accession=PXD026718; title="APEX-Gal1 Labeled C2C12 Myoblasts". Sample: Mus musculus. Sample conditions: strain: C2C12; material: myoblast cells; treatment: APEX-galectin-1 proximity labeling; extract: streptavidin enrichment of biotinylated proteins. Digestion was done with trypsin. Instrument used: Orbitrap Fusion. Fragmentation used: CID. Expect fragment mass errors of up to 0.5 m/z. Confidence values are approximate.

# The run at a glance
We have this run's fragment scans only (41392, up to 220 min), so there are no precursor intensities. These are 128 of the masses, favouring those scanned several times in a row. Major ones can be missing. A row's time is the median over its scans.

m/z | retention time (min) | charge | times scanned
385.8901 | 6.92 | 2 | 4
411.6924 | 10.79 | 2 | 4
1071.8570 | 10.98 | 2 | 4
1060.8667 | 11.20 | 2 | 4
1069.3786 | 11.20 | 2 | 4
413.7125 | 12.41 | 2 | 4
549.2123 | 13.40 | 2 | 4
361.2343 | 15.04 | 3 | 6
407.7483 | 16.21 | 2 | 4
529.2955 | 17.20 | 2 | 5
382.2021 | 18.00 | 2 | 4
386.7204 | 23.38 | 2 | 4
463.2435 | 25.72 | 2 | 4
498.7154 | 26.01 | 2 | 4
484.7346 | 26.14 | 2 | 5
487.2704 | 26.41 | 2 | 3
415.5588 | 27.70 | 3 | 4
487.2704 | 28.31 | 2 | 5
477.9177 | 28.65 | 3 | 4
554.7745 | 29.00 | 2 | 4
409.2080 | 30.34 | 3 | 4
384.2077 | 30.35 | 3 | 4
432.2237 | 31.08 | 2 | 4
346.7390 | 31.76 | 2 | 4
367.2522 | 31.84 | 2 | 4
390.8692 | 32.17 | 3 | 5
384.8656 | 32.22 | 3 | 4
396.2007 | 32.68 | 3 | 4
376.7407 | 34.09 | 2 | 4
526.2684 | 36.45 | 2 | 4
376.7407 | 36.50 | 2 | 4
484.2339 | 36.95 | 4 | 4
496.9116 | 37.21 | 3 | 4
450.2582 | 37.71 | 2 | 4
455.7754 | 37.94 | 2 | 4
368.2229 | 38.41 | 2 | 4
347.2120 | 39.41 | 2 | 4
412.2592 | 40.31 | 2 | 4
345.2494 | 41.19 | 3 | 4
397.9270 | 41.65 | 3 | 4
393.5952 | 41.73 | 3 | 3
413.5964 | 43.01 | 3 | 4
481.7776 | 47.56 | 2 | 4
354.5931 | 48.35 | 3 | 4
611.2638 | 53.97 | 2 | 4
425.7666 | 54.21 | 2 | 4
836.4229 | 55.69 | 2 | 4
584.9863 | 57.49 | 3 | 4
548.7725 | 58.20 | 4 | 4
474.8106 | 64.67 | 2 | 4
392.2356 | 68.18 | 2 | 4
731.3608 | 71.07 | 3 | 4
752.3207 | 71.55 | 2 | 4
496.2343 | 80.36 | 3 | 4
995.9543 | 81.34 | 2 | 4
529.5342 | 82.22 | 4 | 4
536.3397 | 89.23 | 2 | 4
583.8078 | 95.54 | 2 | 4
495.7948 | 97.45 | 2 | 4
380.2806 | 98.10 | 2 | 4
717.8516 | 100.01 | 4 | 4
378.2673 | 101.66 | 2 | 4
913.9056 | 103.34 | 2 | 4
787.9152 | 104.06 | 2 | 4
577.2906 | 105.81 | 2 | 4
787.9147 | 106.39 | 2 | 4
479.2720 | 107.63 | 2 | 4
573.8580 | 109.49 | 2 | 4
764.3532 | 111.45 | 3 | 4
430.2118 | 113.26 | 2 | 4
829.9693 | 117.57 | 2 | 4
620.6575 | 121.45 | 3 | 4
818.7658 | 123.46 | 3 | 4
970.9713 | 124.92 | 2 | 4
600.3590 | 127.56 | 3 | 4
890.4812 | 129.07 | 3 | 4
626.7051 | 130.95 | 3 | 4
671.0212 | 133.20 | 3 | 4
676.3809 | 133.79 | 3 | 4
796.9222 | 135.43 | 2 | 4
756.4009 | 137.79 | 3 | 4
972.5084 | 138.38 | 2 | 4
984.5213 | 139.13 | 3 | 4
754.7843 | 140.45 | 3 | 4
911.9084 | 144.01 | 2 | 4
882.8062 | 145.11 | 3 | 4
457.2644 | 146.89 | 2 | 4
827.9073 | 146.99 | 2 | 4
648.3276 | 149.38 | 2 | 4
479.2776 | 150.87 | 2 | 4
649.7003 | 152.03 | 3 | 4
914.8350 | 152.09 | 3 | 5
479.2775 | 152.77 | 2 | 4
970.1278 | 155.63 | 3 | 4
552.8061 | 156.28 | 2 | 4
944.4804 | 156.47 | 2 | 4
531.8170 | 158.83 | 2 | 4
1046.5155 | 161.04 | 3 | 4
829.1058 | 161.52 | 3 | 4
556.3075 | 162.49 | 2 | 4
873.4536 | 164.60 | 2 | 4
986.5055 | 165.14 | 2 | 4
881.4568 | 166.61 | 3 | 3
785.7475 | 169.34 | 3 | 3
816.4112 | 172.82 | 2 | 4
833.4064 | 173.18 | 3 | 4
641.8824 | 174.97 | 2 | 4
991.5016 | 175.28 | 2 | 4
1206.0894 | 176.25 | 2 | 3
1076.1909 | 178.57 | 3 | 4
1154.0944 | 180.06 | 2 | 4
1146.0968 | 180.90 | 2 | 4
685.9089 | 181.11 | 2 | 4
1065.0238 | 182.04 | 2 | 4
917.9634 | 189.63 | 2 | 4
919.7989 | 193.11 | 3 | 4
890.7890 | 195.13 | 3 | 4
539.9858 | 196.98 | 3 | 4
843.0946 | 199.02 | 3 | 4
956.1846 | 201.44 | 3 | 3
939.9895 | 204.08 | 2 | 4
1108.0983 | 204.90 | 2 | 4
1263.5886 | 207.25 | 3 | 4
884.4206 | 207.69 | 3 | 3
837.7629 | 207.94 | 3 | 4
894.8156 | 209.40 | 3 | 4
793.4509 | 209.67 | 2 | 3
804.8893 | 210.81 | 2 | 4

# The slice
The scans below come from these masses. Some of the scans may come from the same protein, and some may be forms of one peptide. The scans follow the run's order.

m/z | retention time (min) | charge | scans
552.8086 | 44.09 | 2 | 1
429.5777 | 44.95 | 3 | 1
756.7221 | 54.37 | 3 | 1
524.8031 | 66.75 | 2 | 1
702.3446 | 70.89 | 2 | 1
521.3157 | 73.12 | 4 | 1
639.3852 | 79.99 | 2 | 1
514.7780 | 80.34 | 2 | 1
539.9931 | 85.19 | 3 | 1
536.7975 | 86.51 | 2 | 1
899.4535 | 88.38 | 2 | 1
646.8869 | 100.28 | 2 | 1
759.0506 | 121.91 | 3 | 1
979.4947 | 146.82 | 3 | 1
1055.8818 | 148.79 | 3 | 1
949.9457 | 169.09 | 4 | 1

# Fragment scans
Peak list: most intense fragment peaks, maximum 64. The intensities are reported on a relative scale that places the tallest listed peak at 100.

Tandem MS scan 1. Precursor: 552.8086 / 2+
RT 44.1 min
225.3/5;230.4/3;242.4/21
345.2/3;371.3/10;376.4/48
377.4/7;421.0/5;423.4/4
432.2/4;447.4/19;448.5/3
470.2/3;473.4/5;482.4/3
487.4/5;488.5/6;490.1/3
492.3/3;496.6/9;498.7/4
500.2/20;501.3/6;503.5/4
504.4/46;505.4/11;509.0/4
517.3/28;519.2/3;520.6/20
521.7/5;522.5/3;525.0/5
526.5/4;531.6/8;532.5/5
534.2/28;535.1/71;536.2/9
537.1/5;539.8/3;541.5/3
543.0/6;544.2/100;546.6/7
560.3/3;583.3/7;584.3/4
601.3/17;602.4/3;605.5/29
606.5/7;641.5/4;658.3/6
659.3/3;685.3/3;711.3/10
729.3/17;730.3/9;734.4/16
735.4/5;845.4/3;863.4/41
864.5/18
Labelled peaks: y(1)+ +K[TMT6plex] (376.4); y(2)+ +A (447.4); y(3)+ +G (504.4); y(4)+ +T (605.5); y(5)+ +E (734.4); y(6)+ +E (863.4); y(7)++ +Q (496.6); b(2)+ +LQ (242.4); b(3)+ +E (371.3); b(4)+ +E (500.2); b(5)+ +T (601.3); b(6)+ +G (658.3); b(7)+ +A (729.3); b(2)-NH3+ (225.3); b(4)-H2O+ (482.4); b(5)-H2O+ (583.3); b(7)-H2O+ (711.3); precursor-H2O++ (544.2); y(1)+ isotope (377.4); y(2)+ isotope (448.5); b(4)+ isotope (501.3); y(3)+ isotope (505.4); b(5)+ isotope (602.4); y(4)+ isotope (606.5); b(6)+ isotope (659.3); b(7)+ isotope (730.3); y(5)+ isotope (735.4); y(6)+ isotope (864.5)
Peptide matches:
1. LQEETGAK[TMT6plex], probability 0.99
Protein: KH domain-containing, RNA-binding, signal transduction-associated protein 1 (Khdrbs1, Q60749) (or a close relative)

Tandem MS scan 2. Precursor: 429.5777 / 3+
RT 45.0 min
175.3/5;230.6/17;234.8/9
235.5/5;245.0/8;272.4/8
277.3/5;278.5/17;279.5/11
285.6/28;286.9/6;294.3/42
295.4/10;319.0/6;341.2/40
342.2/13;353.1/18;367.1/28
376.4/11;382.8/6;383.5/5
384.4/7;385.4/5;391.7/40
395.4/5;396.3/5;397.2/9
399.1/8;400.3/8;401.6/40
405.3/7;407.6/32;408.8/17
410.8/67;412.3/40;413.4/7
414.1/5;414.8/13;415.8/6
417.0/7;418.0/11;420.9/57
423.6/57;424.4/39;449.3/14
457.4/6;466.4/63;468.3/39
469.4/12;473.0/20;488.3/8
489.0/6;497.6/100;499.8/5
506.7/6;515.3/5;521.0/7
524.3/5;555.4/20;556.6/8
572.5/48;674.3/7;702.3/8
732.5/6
Labelled peaks: y(1)+ +R (175.3); y(2)+ +P (272.4); y(4)+ +PV (468.3); y(4)++ (234.8); y(5)+ +S (555.4); y(5)++ (278.5); y(6)+ +F (702.3); y(9)++ +PPP (497.6); b(2)+ +RH (294.3); b(4)+ +PP (488.3); b(6)+ +PF (732.5); b(6)++ (367.1); b(4)++ or b(6)+++ (245.0); precursor-H2O+++ (423.6); y(4)+ isotope (469.4); y(5)+ isotope (556.6)
Peptide matches:
1. RHPPPFSPVPR, probability 0.80
Protein: ADAMTS-like protein 4 (Adamtsl4, Q80T21), if the peptide is right

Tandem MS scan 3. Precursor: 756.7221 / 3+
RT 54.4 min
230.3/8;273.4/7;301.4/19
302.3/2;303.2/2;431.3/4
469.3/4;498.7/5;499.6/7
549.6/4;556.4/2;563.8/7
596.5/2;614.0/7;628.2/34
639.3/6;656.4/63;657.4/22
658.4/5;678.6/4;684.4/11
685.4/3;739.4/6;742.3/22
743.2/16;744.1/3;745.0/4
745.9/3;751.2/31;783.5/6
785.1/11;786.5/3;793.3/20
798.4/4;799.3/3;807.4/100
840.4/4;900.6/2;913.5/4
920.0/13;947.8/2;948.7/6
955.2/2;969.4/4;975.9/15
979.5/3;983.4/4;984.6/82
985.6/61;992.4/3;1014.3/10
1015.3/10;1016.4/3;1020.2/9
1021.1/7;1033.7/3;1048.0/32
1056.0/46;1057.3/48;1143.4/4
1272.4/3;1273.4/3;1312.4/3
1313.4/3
Labelled peaks: y(4)+ (431.3); y(6)+ +PQ (656.4); y(8)+ +QE (913.5); y(9)+ +T (1014.3); y(14)++ (793.3); y(16)++ +SQ (900.6); y(18)++ +PA (984.6); b(1)+ +[TMT6plex]-A (301.4); b(3)+ +PA (469.3); b(4)+ +S (556.4); b(5)+ +Q (684.4); b(6)+ +V (783.5); b(7)+ +G (840.4); b(10)++ +REE (628.2); b(11)++ +T (678.6); b(12)++ +Q (742.3); b(13)++ +E (807.4); b(17)++ (983.4); b(18)++ +Q (1048.0); y(6)-NH3+ (639.3); b(8)-NH3+ (979.5); a(1)+ (273.4); y(18)-H2O++ or y(18)-NH3++ (975.9); y(6)+ isotope (657.4); b(5)+ isotope (685.4)
Peptide matches:
1. [TMT6plex]-APASQVGREETQEPQGAQR, probability 0.99
Protein: ADAMTS-like protein 4 (Adamtsl4, Q80T21)

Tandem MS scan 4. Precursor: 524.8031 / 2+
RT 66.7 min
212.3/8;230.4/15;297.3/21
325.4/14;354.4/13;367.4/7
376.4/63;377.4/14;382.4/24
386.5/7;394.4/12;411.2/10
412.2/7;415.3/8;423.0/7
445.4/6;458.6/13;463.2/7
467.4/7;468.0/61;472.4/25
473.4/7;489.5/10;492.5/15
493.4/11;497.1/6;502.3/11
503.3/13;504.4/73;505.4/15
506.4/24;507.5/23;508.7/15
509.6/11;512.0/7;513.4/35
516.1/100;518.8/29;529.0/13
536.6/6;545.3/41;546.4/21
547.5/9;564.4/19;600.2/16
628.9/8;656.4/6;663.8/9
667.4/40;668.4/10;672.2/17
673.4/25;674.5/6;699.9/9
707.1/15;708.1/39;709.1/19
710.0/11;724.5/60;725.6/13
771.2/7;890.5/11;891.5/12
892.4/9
Labelled peaks: y(1)+ +K[TMT6plex] (376.4); y(2)+ +Q (504.4); y(3)+ +Y (667.4); y(4)+ +G (724.5); y(6)++ +PL (468.0); b(5)+ (382.4); b(6)+ +Y (545.3); b(7)+ +Q (673.4); b(7)-NH3+ (656.4); precursor-H2O++ (516.1); y(1)+ isotope (377.4); y(2)+ isotope (505.4); y(3)+ isotope (668.4); b(7)+ isotope (674.5); y(4)+ isotope (725.6)
Peptide matches:
1. GGPLGYQK[TMT6plex], probability 0.99
Protein: ADAMTS-like protein 4 (Adamtsl4, Q80T21)

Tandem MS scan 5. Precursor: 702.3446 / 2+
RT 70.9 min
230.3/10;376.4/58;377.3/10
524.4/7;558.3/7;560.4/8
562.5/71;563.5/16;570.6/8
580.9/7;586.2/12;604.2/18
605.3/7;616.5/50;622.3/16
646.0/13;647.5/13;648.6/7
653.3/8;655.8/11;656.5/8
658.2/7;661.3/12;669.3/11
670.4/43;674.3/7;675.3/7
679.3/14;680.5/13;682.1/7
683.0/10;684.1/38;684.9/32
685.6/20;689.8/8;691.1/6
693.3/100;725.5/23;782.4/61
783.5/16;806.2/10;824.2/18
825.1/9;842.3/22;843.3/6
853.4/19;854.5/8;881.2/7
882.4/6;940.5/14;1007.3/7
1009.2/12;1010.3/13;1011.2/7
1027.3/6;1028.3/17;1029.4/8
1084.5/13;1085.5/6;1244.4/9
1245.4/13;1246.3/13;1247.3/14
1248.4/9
Labelled peaks: y(1)+ +K[TMT6plex] (376.4); y(2)+ +W (562.5); y(3)+ +Y (725.5); y(4)+ +G (782.4); y(5)+ +A (853.4); y(6)+ +S (940.5); y(8)+ +GS (1084.5); y(9)++ +M[Oxidation] (616.5); b(7)+ (622.3); b(8)+ +G (679.3); b(9)+ +Y (842.3); b(10)+ +W (1028.3); b(7)-H2O+ (604.2); b(8)-H2O+ (661.3); b(9)-H2O+ (824.2); precursor-H2O++ (693.3); y(2)+ isotope (563.5); b(7)-H2O+ isotope (605.3); y(4)+ isotope (783.5); b(9)-H2O+ isotope (825.1); b(9)+ isotope (843.3); y(5)+ isotope (854.5); b(10)+ isotope (1029.4); y(8)+ isotope (1085.5)
Peptide matches:
1. TAM[Oxidation]GSSAGYWK[TMT6plex], probability 0.99
Protein: ADAMTS-like protein 4 (Adamtsl4, Q80T21)

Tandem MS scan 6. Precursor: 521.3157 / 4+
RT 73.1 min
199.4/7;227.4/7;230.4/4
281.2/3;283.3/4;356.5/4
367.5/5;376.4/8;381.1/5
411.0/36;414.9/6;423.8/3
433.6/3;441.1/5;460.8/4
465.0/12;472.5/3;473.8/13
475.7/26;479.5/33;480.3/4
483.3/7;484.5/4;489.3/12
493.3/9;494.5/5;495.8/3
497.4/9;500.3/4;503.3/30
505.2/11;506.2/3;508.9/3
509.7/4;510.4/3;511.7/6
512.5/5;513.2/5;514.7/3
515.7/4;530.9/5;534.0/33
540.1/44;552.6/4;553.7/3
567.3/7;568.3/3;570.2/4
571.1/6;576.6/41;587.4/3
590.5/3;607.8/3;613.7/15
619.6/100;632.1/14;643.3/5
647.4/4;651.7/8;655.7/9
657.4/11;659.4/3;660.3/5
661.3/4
Labelled peaks: y(1)+ +K[TMT6plex] (376.4); y(3)++ +SK[TMT6plex] (411.0); y(5)++ +EE (540.1); y(6)+++ +K[TMT6plex] (479.5); y(7)+++ +Y (534.0); y(8)+++ +Q (576.6); y(9)+++ +E (619.6); y(10)+++ +L (657.4); b(5)+ (647.4); b(6)++ +K[TMT6plex] (503.3); b(8)++ +EE (632.1)
Peptide matches:
1. LLEQYK[TMT6plex]EESK[TMT6plex]K[TMT6plex], probability 0.99
Protein: Heterogeneous nuclear ribonucleoprotein U (Hnrnpu, Q8VEK3)

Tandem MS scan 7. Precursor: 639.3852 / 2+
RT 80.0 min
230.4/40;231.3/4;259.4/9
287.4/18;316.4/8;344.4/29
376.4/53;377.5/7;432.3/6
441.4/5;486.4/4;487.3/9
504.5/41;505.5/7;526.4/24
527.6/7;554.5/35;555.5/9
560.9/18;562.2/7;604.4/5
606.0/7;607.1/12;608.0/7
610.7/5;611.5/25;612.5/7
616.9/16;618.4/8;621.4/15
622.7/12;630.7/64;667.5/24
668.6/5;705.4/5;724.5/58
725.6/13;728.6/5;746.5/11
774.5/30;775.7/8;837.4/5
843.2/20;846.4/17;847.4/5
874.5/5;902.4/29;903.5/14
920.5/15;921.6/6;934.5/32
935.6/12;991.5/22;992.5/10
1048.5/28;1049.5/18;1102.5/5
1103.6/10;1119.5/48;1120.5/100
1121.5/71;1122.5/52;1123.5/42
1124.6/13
Relative to scan 4, this peptide measures about 229.16 Da heavier. Shared peaks include scan 4's y(1)+, y(2)+, y(3)+ and y(4)+. Moved by the same mass: scan 4's b(5)+ to 611.5, b(6)+ to 774.5, b(7)+ to 902.4.
Labelled peaks: y(1)+ +K[TMT6plex] (376.4); y(2)+ +Q (504.5); y(3)+ +Y (667.5); y(4)+ +G (724.5); y(5)+ +L (837.4); y(6)+ +P (934.5); y(7)+ +G (991.5); b(1)+ +[TMT6plex]-G (287.4); b(2)+ +G (344.4); b(3)+ +P (441.4); b(4)+ +L (554.5); b(5)+ +G (611.5); b(6)+ +Y (774.5); b(7)+ +Q (902.4); y(2)-H2O+ (486.4); y(2)-NH3+ (487.3); a(1)+ (259.4); a(2)+ (316.4); a(4)+ (526.4); a(6)+ (746.5); precursor-H2O++ (630.7); y(1)+ isotope (377.5); y(2)+ isotope (505.5); b(4)+ isotope (555.5); b(5)+ isotope (612.5); y(3)+ isotope (668.6); y(4)+ isotope (725.6); b(7)+ isotope (903.5); y(6)+ isotope (935.6); y(7)+ isotope (992.5)
Peptide matches:
1. [TMT6plex]-GGPLGYQK[TMT6plex], probability 0.99
Protein: ADAMTS-like protein 4 (Adamtsl4, Q80T21)

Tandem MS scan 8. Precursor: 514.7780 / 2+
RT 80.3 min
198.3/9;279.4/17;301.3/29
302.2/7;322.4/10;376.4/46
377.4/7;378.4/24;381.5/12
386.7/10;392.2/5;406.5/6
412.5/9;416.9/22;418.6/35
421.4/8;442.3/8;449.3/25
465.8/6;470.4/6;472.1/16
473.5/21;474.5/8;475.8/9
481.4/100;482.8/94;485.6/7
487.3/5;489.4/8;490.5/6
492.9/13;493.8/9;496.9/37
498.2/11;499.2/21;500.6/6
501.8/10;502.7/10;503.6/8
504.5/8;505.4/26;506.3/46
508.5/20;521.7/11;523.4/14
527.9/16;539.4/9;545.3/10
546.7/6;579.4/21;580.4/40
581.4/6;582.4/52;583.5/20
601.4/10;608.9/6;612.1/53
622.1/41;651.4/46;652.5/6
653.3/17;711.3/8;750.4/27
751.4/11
Labelled peaks: y(1)+ +K[TMT6plex] (376.4); y(2)+ +F (523.4); y(3)+ +G (580.4); y(4)+ +A (651.4); y(5)+ +V (750.4); b(3)+ +M[Oxidation]MV (378.4); b(4)+ +A (449.3); b(6)+ +GF (653.3); y(1)+ isotope (377.4); y(3)+ isotope (581.4); y(4)+ isotope (652.5); y(5)+ isotope (751.4)
Peptide matches:
1. M[Oxidation]MVAGFK[TMT6plex], probability 0.65
2. MM[Oxidation]VAGFK[TMT6plex], probability 0.35
Protein: Heterogeneous nuclear ribonucleoprotein U (Hnrnpu, Q8VEK3)

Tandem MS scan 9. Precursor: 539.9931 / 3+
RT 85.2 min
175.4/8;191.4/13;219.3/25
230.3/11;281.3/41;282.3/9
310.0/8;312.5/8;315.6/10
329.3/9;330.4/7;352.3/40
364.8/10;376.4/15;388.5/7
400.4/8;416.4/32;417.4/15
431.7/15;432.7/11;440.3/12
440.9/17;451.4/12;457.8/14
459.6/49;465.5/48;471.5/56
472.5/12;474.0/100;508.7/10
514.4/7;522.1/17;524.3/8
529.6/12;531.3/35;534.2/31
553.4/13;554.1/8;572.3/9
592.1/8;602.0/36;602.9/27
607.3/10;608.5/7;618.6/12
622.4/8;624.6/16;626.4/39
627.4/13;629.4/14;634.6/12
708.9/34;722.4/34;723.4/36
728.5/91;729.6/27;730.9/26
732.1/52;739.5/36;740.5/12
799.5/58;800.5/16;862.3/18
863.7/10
Labelled peaks: y(8)++ (440.3); y(10)++ +LL (553.4); y(11)++ +P (602.0); b(2)+ +[TMT6plex]-GE (416.4); b(4)+ +PL (626.4); b(5)+ +L (739.5); b(12)++ (722.4); y(5)-NH3+ (607.3); b(10)++ or y(5)+ (624.6); precursor-H2O+++ (534.2); b(4)+ isotope (627.4); b(5)+ isotope (740.5)
Peptide matches:
1. [TMT6plex]-GEPLLPSAPRPVR, probability 0.95
Protein: ADAMTS-like protein 4 (Adamtsl4, Q80T21)

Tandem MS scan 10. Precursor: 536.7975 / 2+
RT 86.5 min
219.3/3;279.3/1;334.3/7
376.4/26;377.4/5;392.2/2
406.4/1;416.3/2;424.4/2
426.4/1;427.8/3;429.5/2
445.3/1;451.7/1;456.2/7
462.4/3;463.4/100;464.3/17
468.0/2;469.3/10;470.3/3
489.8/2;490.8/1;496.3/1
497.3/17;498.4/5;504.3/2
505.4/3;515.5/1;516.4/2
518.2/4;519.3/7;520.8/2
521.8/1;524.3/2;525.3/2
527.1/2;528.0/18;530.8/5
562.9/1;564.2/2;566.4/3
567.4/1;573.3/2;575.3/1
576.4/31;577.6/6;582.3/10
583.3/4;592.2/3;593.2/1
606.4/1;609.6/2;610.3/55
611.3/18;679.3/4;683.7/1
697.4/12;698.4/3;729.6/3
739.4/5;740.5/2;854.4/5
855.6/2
Labelled peaks: y(1)+ +K[TMT6plex] (376.4); y(2)+ +S (463.4); y(3)+ +I (576.4); y(4)+ +Y (739.4); y(5)+ +D (854.4); y(5)++ (427.8); b(2)+ +FA (219.3); b(3)+ +D (334.3); b(4)+ +Y (497.3); b(5)+ +I (610.3); b(6)+ +S (697.4); b(5)-H2O+ (592.2); b(6)-H2O+ (679.3); a(4)+ (469.3); a(5)+ (582.3); precursor-H2O++ (528.0); y(1)+ isotope (377.4); y(2)+ isotope (464.3); b(4)+ isotope (498.4); y(3)+ isotope (577.6); b(5)-H2O+ isotope (593.2); b(5)+ isotope (611.3); b(6)+ isotope (698.4); y(4)+ isotope (740.5); y(5)+ isotope (855.6)
Peptide matches:
1. FADYISK[TMT6plex], probability 0.98
Protein: PRA1 family protein 3 (Arl6ip5, Q8R5J9)

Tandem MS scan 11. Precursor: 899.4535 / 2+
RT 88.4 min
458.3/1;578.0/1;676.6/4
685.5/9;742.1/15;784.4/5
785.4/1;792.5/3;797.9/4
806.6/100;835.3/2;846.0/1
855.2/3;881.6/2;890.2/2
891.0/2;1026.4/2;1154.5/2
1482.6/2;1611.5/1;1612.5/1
Labelled peaks: b(5)+ (784.4); b(7)+ +LE (1026.4); b(8)+ +Q (1154.5); b(11)+ +SQL (1482.6); b(11)++ (742.1); b(12)++ +E (806.6); b(13)++ +P (855.2); b(10)++ or b(4)+ (685.5); b(5)+ isotope (785.4)
Peptide matches:
1. [TMT6plex]-SC[Carbamidomethyl]AHVLEQSQLEPA, probability 0.99
Protein: ADAMTS-like protein 4 (Adamtsl4, Q80T21)

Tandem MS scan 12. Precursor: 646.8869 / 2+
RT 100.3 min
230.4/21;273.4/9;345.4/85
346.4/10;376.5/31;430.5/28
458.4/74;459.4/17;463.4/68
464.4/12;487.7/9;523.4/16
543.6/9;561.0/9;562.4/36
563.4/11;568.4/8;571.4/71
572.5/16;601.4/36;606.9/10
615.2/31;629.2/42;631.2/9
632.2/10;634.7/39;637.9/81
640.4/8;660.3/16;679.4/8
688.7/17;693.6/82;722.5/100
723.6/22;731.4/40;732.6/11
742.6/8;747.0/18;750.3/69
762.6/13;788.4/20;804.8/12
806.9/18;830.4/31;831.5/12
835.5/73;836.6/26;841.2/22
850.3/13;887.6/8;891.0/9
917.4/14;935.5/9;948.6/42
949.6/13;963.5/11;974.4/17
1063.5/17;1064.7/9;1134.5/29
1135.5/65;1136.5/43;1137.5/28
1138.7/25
Labelled peaks: y(1)+ +K[TMT6plex] (376.5); y(2)+ +S (463.4); y(3)+ +V (562.4); y(4)+ +C[Carbamidomethyl] (722.5); y(5)+ +I (835.5); y(6)+ +I (948.6); b(2)+ +[TMT6plex]-DI (458.4); b(3)+ +I (571.4); b(4)+ +C[Carbamidomethyl] (731.4); b(5)+ +V (830.4); b(6)+ +S (917.4); a(2)+ (430.5); a(3)+ (543.6); precursor-H2O++ (637.9); b(2)+ isotope (459.4); y(2)+ isotope (464.4); y(3)+ isotope (563.4); b(3)+ isotope (572.5); y(4)+ isotope (723.6); b(4)+ isotope (732.6); b(5)+ isotope (831.5); y(5)+ isotope (836.6); y(6)+ isotope (949.6)
Peptide matches:
1. [TMT6plex]-DIIC[Carbamidomethyl]VSK[TMT6plex], probability 0.99
Protein: ADAMTS-like protein 4 (Adamtsl4, Q80T21)

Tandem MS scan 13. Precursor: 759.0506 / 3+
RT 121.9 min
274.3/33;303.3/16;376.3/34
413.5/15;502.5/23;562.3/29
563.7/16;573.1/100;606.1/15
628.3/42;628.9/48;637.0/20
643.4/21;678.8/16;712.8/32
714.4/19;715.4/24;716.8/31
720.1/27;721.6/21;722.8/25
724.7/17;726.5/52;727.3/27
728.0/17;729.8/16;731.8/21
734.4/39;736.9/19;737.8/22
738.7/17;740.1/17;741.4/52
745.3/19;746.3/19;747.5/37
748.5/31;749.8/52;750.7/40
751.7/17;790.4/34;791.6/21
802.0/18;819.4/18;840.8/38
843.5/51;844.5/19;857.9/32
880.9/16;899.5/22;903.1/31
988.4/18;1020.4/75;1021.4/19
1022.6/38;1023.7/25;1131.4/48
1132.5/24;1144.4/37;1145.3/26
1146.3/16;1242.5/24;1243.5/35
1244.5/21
Labelled peaks: y(5)+ (562.3); y(7)+ +DI (790.4); y(8)+ +L (903.1); y(11)+ +PGS (1144.4); y(11)++ (573.1); y(12)++ +Q (637.0); y(13)++ +C[Carbamidomethyl] (716.8); b(8)+ (1131.4); b(10)++ +PG (643.4); b(14)++ (857.9); b(17)++ +C[Carbamidomethyl]VA (1022.6); b(12)-H2O++ (734.4); b(6)+ or y(16)-H2O++ (843.5); y(7)+ isotope (791.6); b(8)+ isotope (1132.5); y(11)+ isotope (1145.3)
Peptide matches:
1. [TMT6plex]-VQDGTLC[Carbamidomethyl]QPGSLDIC[Carbamidomethyl]VAGR, probability 0.90
Protein: ADAMTS-like protein 4 (Adamtsl4, Q80T21)

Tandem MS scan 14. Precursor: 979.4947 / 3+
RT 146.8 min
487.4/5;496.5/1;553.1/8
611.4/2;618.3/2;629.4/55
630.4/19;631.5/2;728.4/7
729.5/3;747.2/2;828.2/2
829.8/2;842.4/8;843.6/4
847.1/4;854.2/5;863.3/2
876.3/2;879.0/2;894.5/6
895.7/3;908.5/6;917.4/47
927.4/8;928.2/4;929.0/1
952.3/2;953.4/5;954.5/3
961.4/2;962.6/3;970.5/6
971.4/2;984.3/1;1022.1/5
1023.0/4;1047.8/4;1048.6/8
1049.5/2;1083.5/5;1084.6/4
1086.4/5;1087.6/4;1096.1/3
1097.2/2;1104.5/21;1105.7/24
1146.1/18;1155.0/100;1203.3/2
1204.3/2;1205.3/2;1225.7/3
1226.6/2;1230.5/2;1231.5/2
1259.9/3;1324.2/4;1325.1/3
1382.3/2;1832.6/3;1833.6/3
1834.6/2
Labelled peaks: y(5)+ (629.4); y(6)+ +V (728.4); y(7)+ +N (842.4); y(8)+ +Q (970.5); y(9)+ +I (1083.5); y(10)+ +F (1230.5); y(17)++ (1022.1); y(20)++ +PYF (1225.7); b(2)+ +EK[TMT6plex] (487.4); b(4)+ +PY (747.2); b(5)+ +F (894.5); b(7)+ +PI (1104.5); b(12)++ (854.2); b(13)++ +F (927.4); b(17)++ (1155.0); b(19)++ +PL (1259.9); b(20)++ +E (1324.2); y(8)-NH3+ (953.4); y(5)+ isotope (630.4); y(7)+ isotope (843.6); b(5)+ isotope (895.7); y(8)-NH3+ isotope (954.5); y(8)+ isotope (971.4); y(9)+ isotope (1084.6); y(10)+ isotope (1231.5)
Peptide matches:
1. EK[TMT6plex]PYFPIPEDC[Carbamidomethyl]TFIQNVPLEDR, probability 0.99
Protein: Heterogeneous nuclear ribonucleoprotein U (Hnrnpu, Q8VEK3)

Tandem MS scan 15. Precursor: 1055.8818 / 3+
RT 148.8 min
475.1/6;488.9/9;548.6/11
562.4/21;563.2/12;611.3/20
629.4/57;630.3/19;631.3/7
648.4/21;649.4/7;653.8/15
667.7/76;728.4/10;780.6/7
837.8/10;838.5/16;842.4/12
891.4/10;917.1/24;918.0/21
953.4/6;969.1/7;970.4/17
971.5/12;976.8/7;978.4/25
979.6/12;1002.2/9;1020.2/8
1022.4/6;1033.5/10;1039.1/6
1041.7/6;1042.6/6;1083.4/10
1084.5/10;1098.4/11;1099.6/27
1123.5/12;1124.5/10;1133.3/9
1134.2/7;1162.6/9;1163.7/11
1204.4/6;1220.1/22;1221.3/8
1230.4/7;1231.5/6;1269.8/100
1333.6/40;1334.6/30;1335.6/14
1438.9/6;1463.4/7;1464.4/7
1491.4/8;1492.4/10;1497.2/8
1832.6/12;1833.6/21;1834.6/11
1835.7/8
Compared with scan 14, this peptide measures about 229.16 Da heavier. Recurring here: that scan's y(5)+, y(6)+, y(7)+, y(8)+, y(9)+, y(10)+ and y(17)++. Moved by the same mass, divided by the ion's charge: that scan's b(5)+ to 1123.5, b(7)+ to 1333.6, b(20)++ to 1438.9.
Labelled peaks: y(5)+ (629.4); y(6)+ +V (728.4); y(7)+ +N (842.4); y(8)+ +Q (970.4); y(9)+ +I (1083.4); y(10)+ +F (1230.4); y(12)+ +C[Carbamidomethyl]T (1491.4); y(15)+ +PED (1832.6); y(15)++ (917.1); y(17)++ +PI (1022.4); b(4)++ (488.9); b(5)+ +F (1123.5); b(5)++ (562.4); b(7)+ +PI (1333.6); b(7)++ (667.7); b(9)++ +PE (780.6); b(10)++ +D (837.8); b(14)++ (1098.4); b(15)++ +Q (1162.6); b(16)++ +N (1220.1); b(20)++ (1438.9); y(8)-NH3+ (953.4); y(5)-H2O+ or b(6)++ (611.3); b(13)-NH3++ or b(13)-H2O++ (1033.5); y(5)+ isotope (630.3); y(8)+ isotope (971.5); b(5)+ isotope (1124.5); y(10)+ isotope (1231.5); b(7)+ isotope (1334.6)
Peptide matches:
1. [TMT6plex]-EK[TMT6plex]PYFPIPEDC[Carbamidomethyl]TFIQNVPLEDR, probability 0.99
Protein: Heterogeneous nuclear ribonucleoprotein U (Hnrnpu, Q8VEK3)

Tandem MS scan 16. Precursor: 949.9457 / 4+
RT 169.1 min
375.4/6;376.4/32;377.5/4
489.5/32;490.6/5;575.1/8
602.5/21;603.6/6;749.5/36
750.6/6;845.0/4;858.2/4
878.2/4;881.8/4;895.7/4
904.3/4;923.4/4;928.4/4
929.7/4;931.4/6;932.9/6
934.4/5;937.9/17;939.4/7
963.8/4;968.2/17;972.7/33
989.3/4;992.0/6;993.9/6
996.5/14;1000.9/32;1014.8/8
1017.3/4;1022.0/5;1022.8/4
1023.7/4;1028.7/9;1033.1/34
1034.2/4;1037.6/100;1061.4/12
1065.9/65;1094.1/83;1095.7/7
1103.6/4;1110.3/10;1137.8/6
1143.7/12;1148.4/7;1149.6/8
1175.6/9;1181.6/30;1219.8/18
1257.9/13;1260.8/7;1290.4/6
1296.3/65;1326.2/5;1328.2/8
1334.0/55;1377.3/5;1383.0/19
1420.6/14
Labelled peaks: y(10)+ (1148.4); y(15)++ (934.4); b(16)++ (1022.0); b(17)++ +Y (1103.6); b(9)-H2O+ (1175.6)
Peptide matches:
1. [TMT6plex]-ALQC[Carbamidomethyl]AAFDSQEFM[Oxidation]GQLYQWEPFTEVQGSQR, probability 0.60
Protein: ADAMTS-like protein 4 (Adamtsl4, Q80T21), if the peptide is right

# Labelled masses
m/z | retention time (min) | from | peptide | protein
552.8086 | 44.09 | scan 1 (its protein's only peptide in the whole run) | LQEETGAK[TMT6plex] | Khdrbs1 (or a close relative) (rests on one peptide)
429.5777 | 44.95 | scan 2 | RHPPPFSPVPR (uncertain) | Adamtsl4, if the peptide is right
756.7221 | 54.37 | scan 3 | [TMT6plex]-APASQVGREETQEPQGAQR | Adamtsl4
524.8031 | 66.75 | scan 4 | GGPLGYQK[TMT6plex] | Adamtsl4
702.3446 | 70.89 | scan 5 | TAM[Oxidation]GSSAGYWK[TMT6plex] | Adamtsl4
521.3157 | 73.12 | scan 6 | LLEQYK[TMT6plex]EESK[TMT6plex]K[TMT6plex] | Hnrnpu
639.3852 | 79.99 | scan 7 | [TMT6plex]-GGPLGYQK[TMT6plex] | Adamtsl4
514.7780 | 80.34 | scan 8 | M[Oxidation]MVAGFK[TMT6plex] (site uncertain) | Hnrnpu
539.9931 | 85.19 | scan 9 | [TMT6plex]-GEPLLPSAPRPVR | Adamtsl4
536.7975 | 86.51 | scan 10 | FADYISK[TMT6plex] | Arl6ip5
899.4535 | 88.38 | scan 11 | [TMT6plex]-SC[Carbamidomethyl]AHVLEQSQLEPA | Adamtsl4
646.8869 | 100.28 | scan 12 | [TMT6plex]-DIIC[Carbamidomethyl]VSK[TMT6plex] | Adamtsl4
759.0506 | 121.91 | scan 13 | [TMT6plex]-VQDGTLC[Carbamidomethyl]QPGSLDIC[Carbamidomethyl]VAGR | Adamtsl4
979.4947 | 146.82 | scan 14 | EK[TMT6plex]PYFPIPEDC[Carbamidomethyl]TFIQNVPLEDR | Hnrnpu
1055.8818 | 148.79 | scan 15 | [TMT6plex]-EK[TMT6plex]PYFPIPEDC[Carbamidomethyl]TFIQNVPLEDR | Hnrnpu
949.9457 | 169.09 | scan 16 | [TMT6plex]-ALQC[Carbamidomethyl]AAFDSQEFM[Oxidation]GQLYQWEPFTEVQGSQR (uncertain) | Adamtsl4, if the peptide is right

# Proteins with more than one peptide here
- Scans 3, 4, 5, 7, 9, 11, 12 and 13: 7 peptides of ADAMTS-like protein 4 (Adamtsl4, Q80T21). These scans cover residues 121-139, 401-419, 459-466, 589-601, 623-633, 896-902 and 1023-1036 of its 1036 residues. Scans 2 and 16 may belong here too.
- Scans 6, 8, 14 and 15: 3 peptides of Heterogeneous nuclear ribonucleoprotein U (Hnrnpu, Q8VEK3). These scans cover residues 439-460, 513-519 and 641-651 of its 800 residues.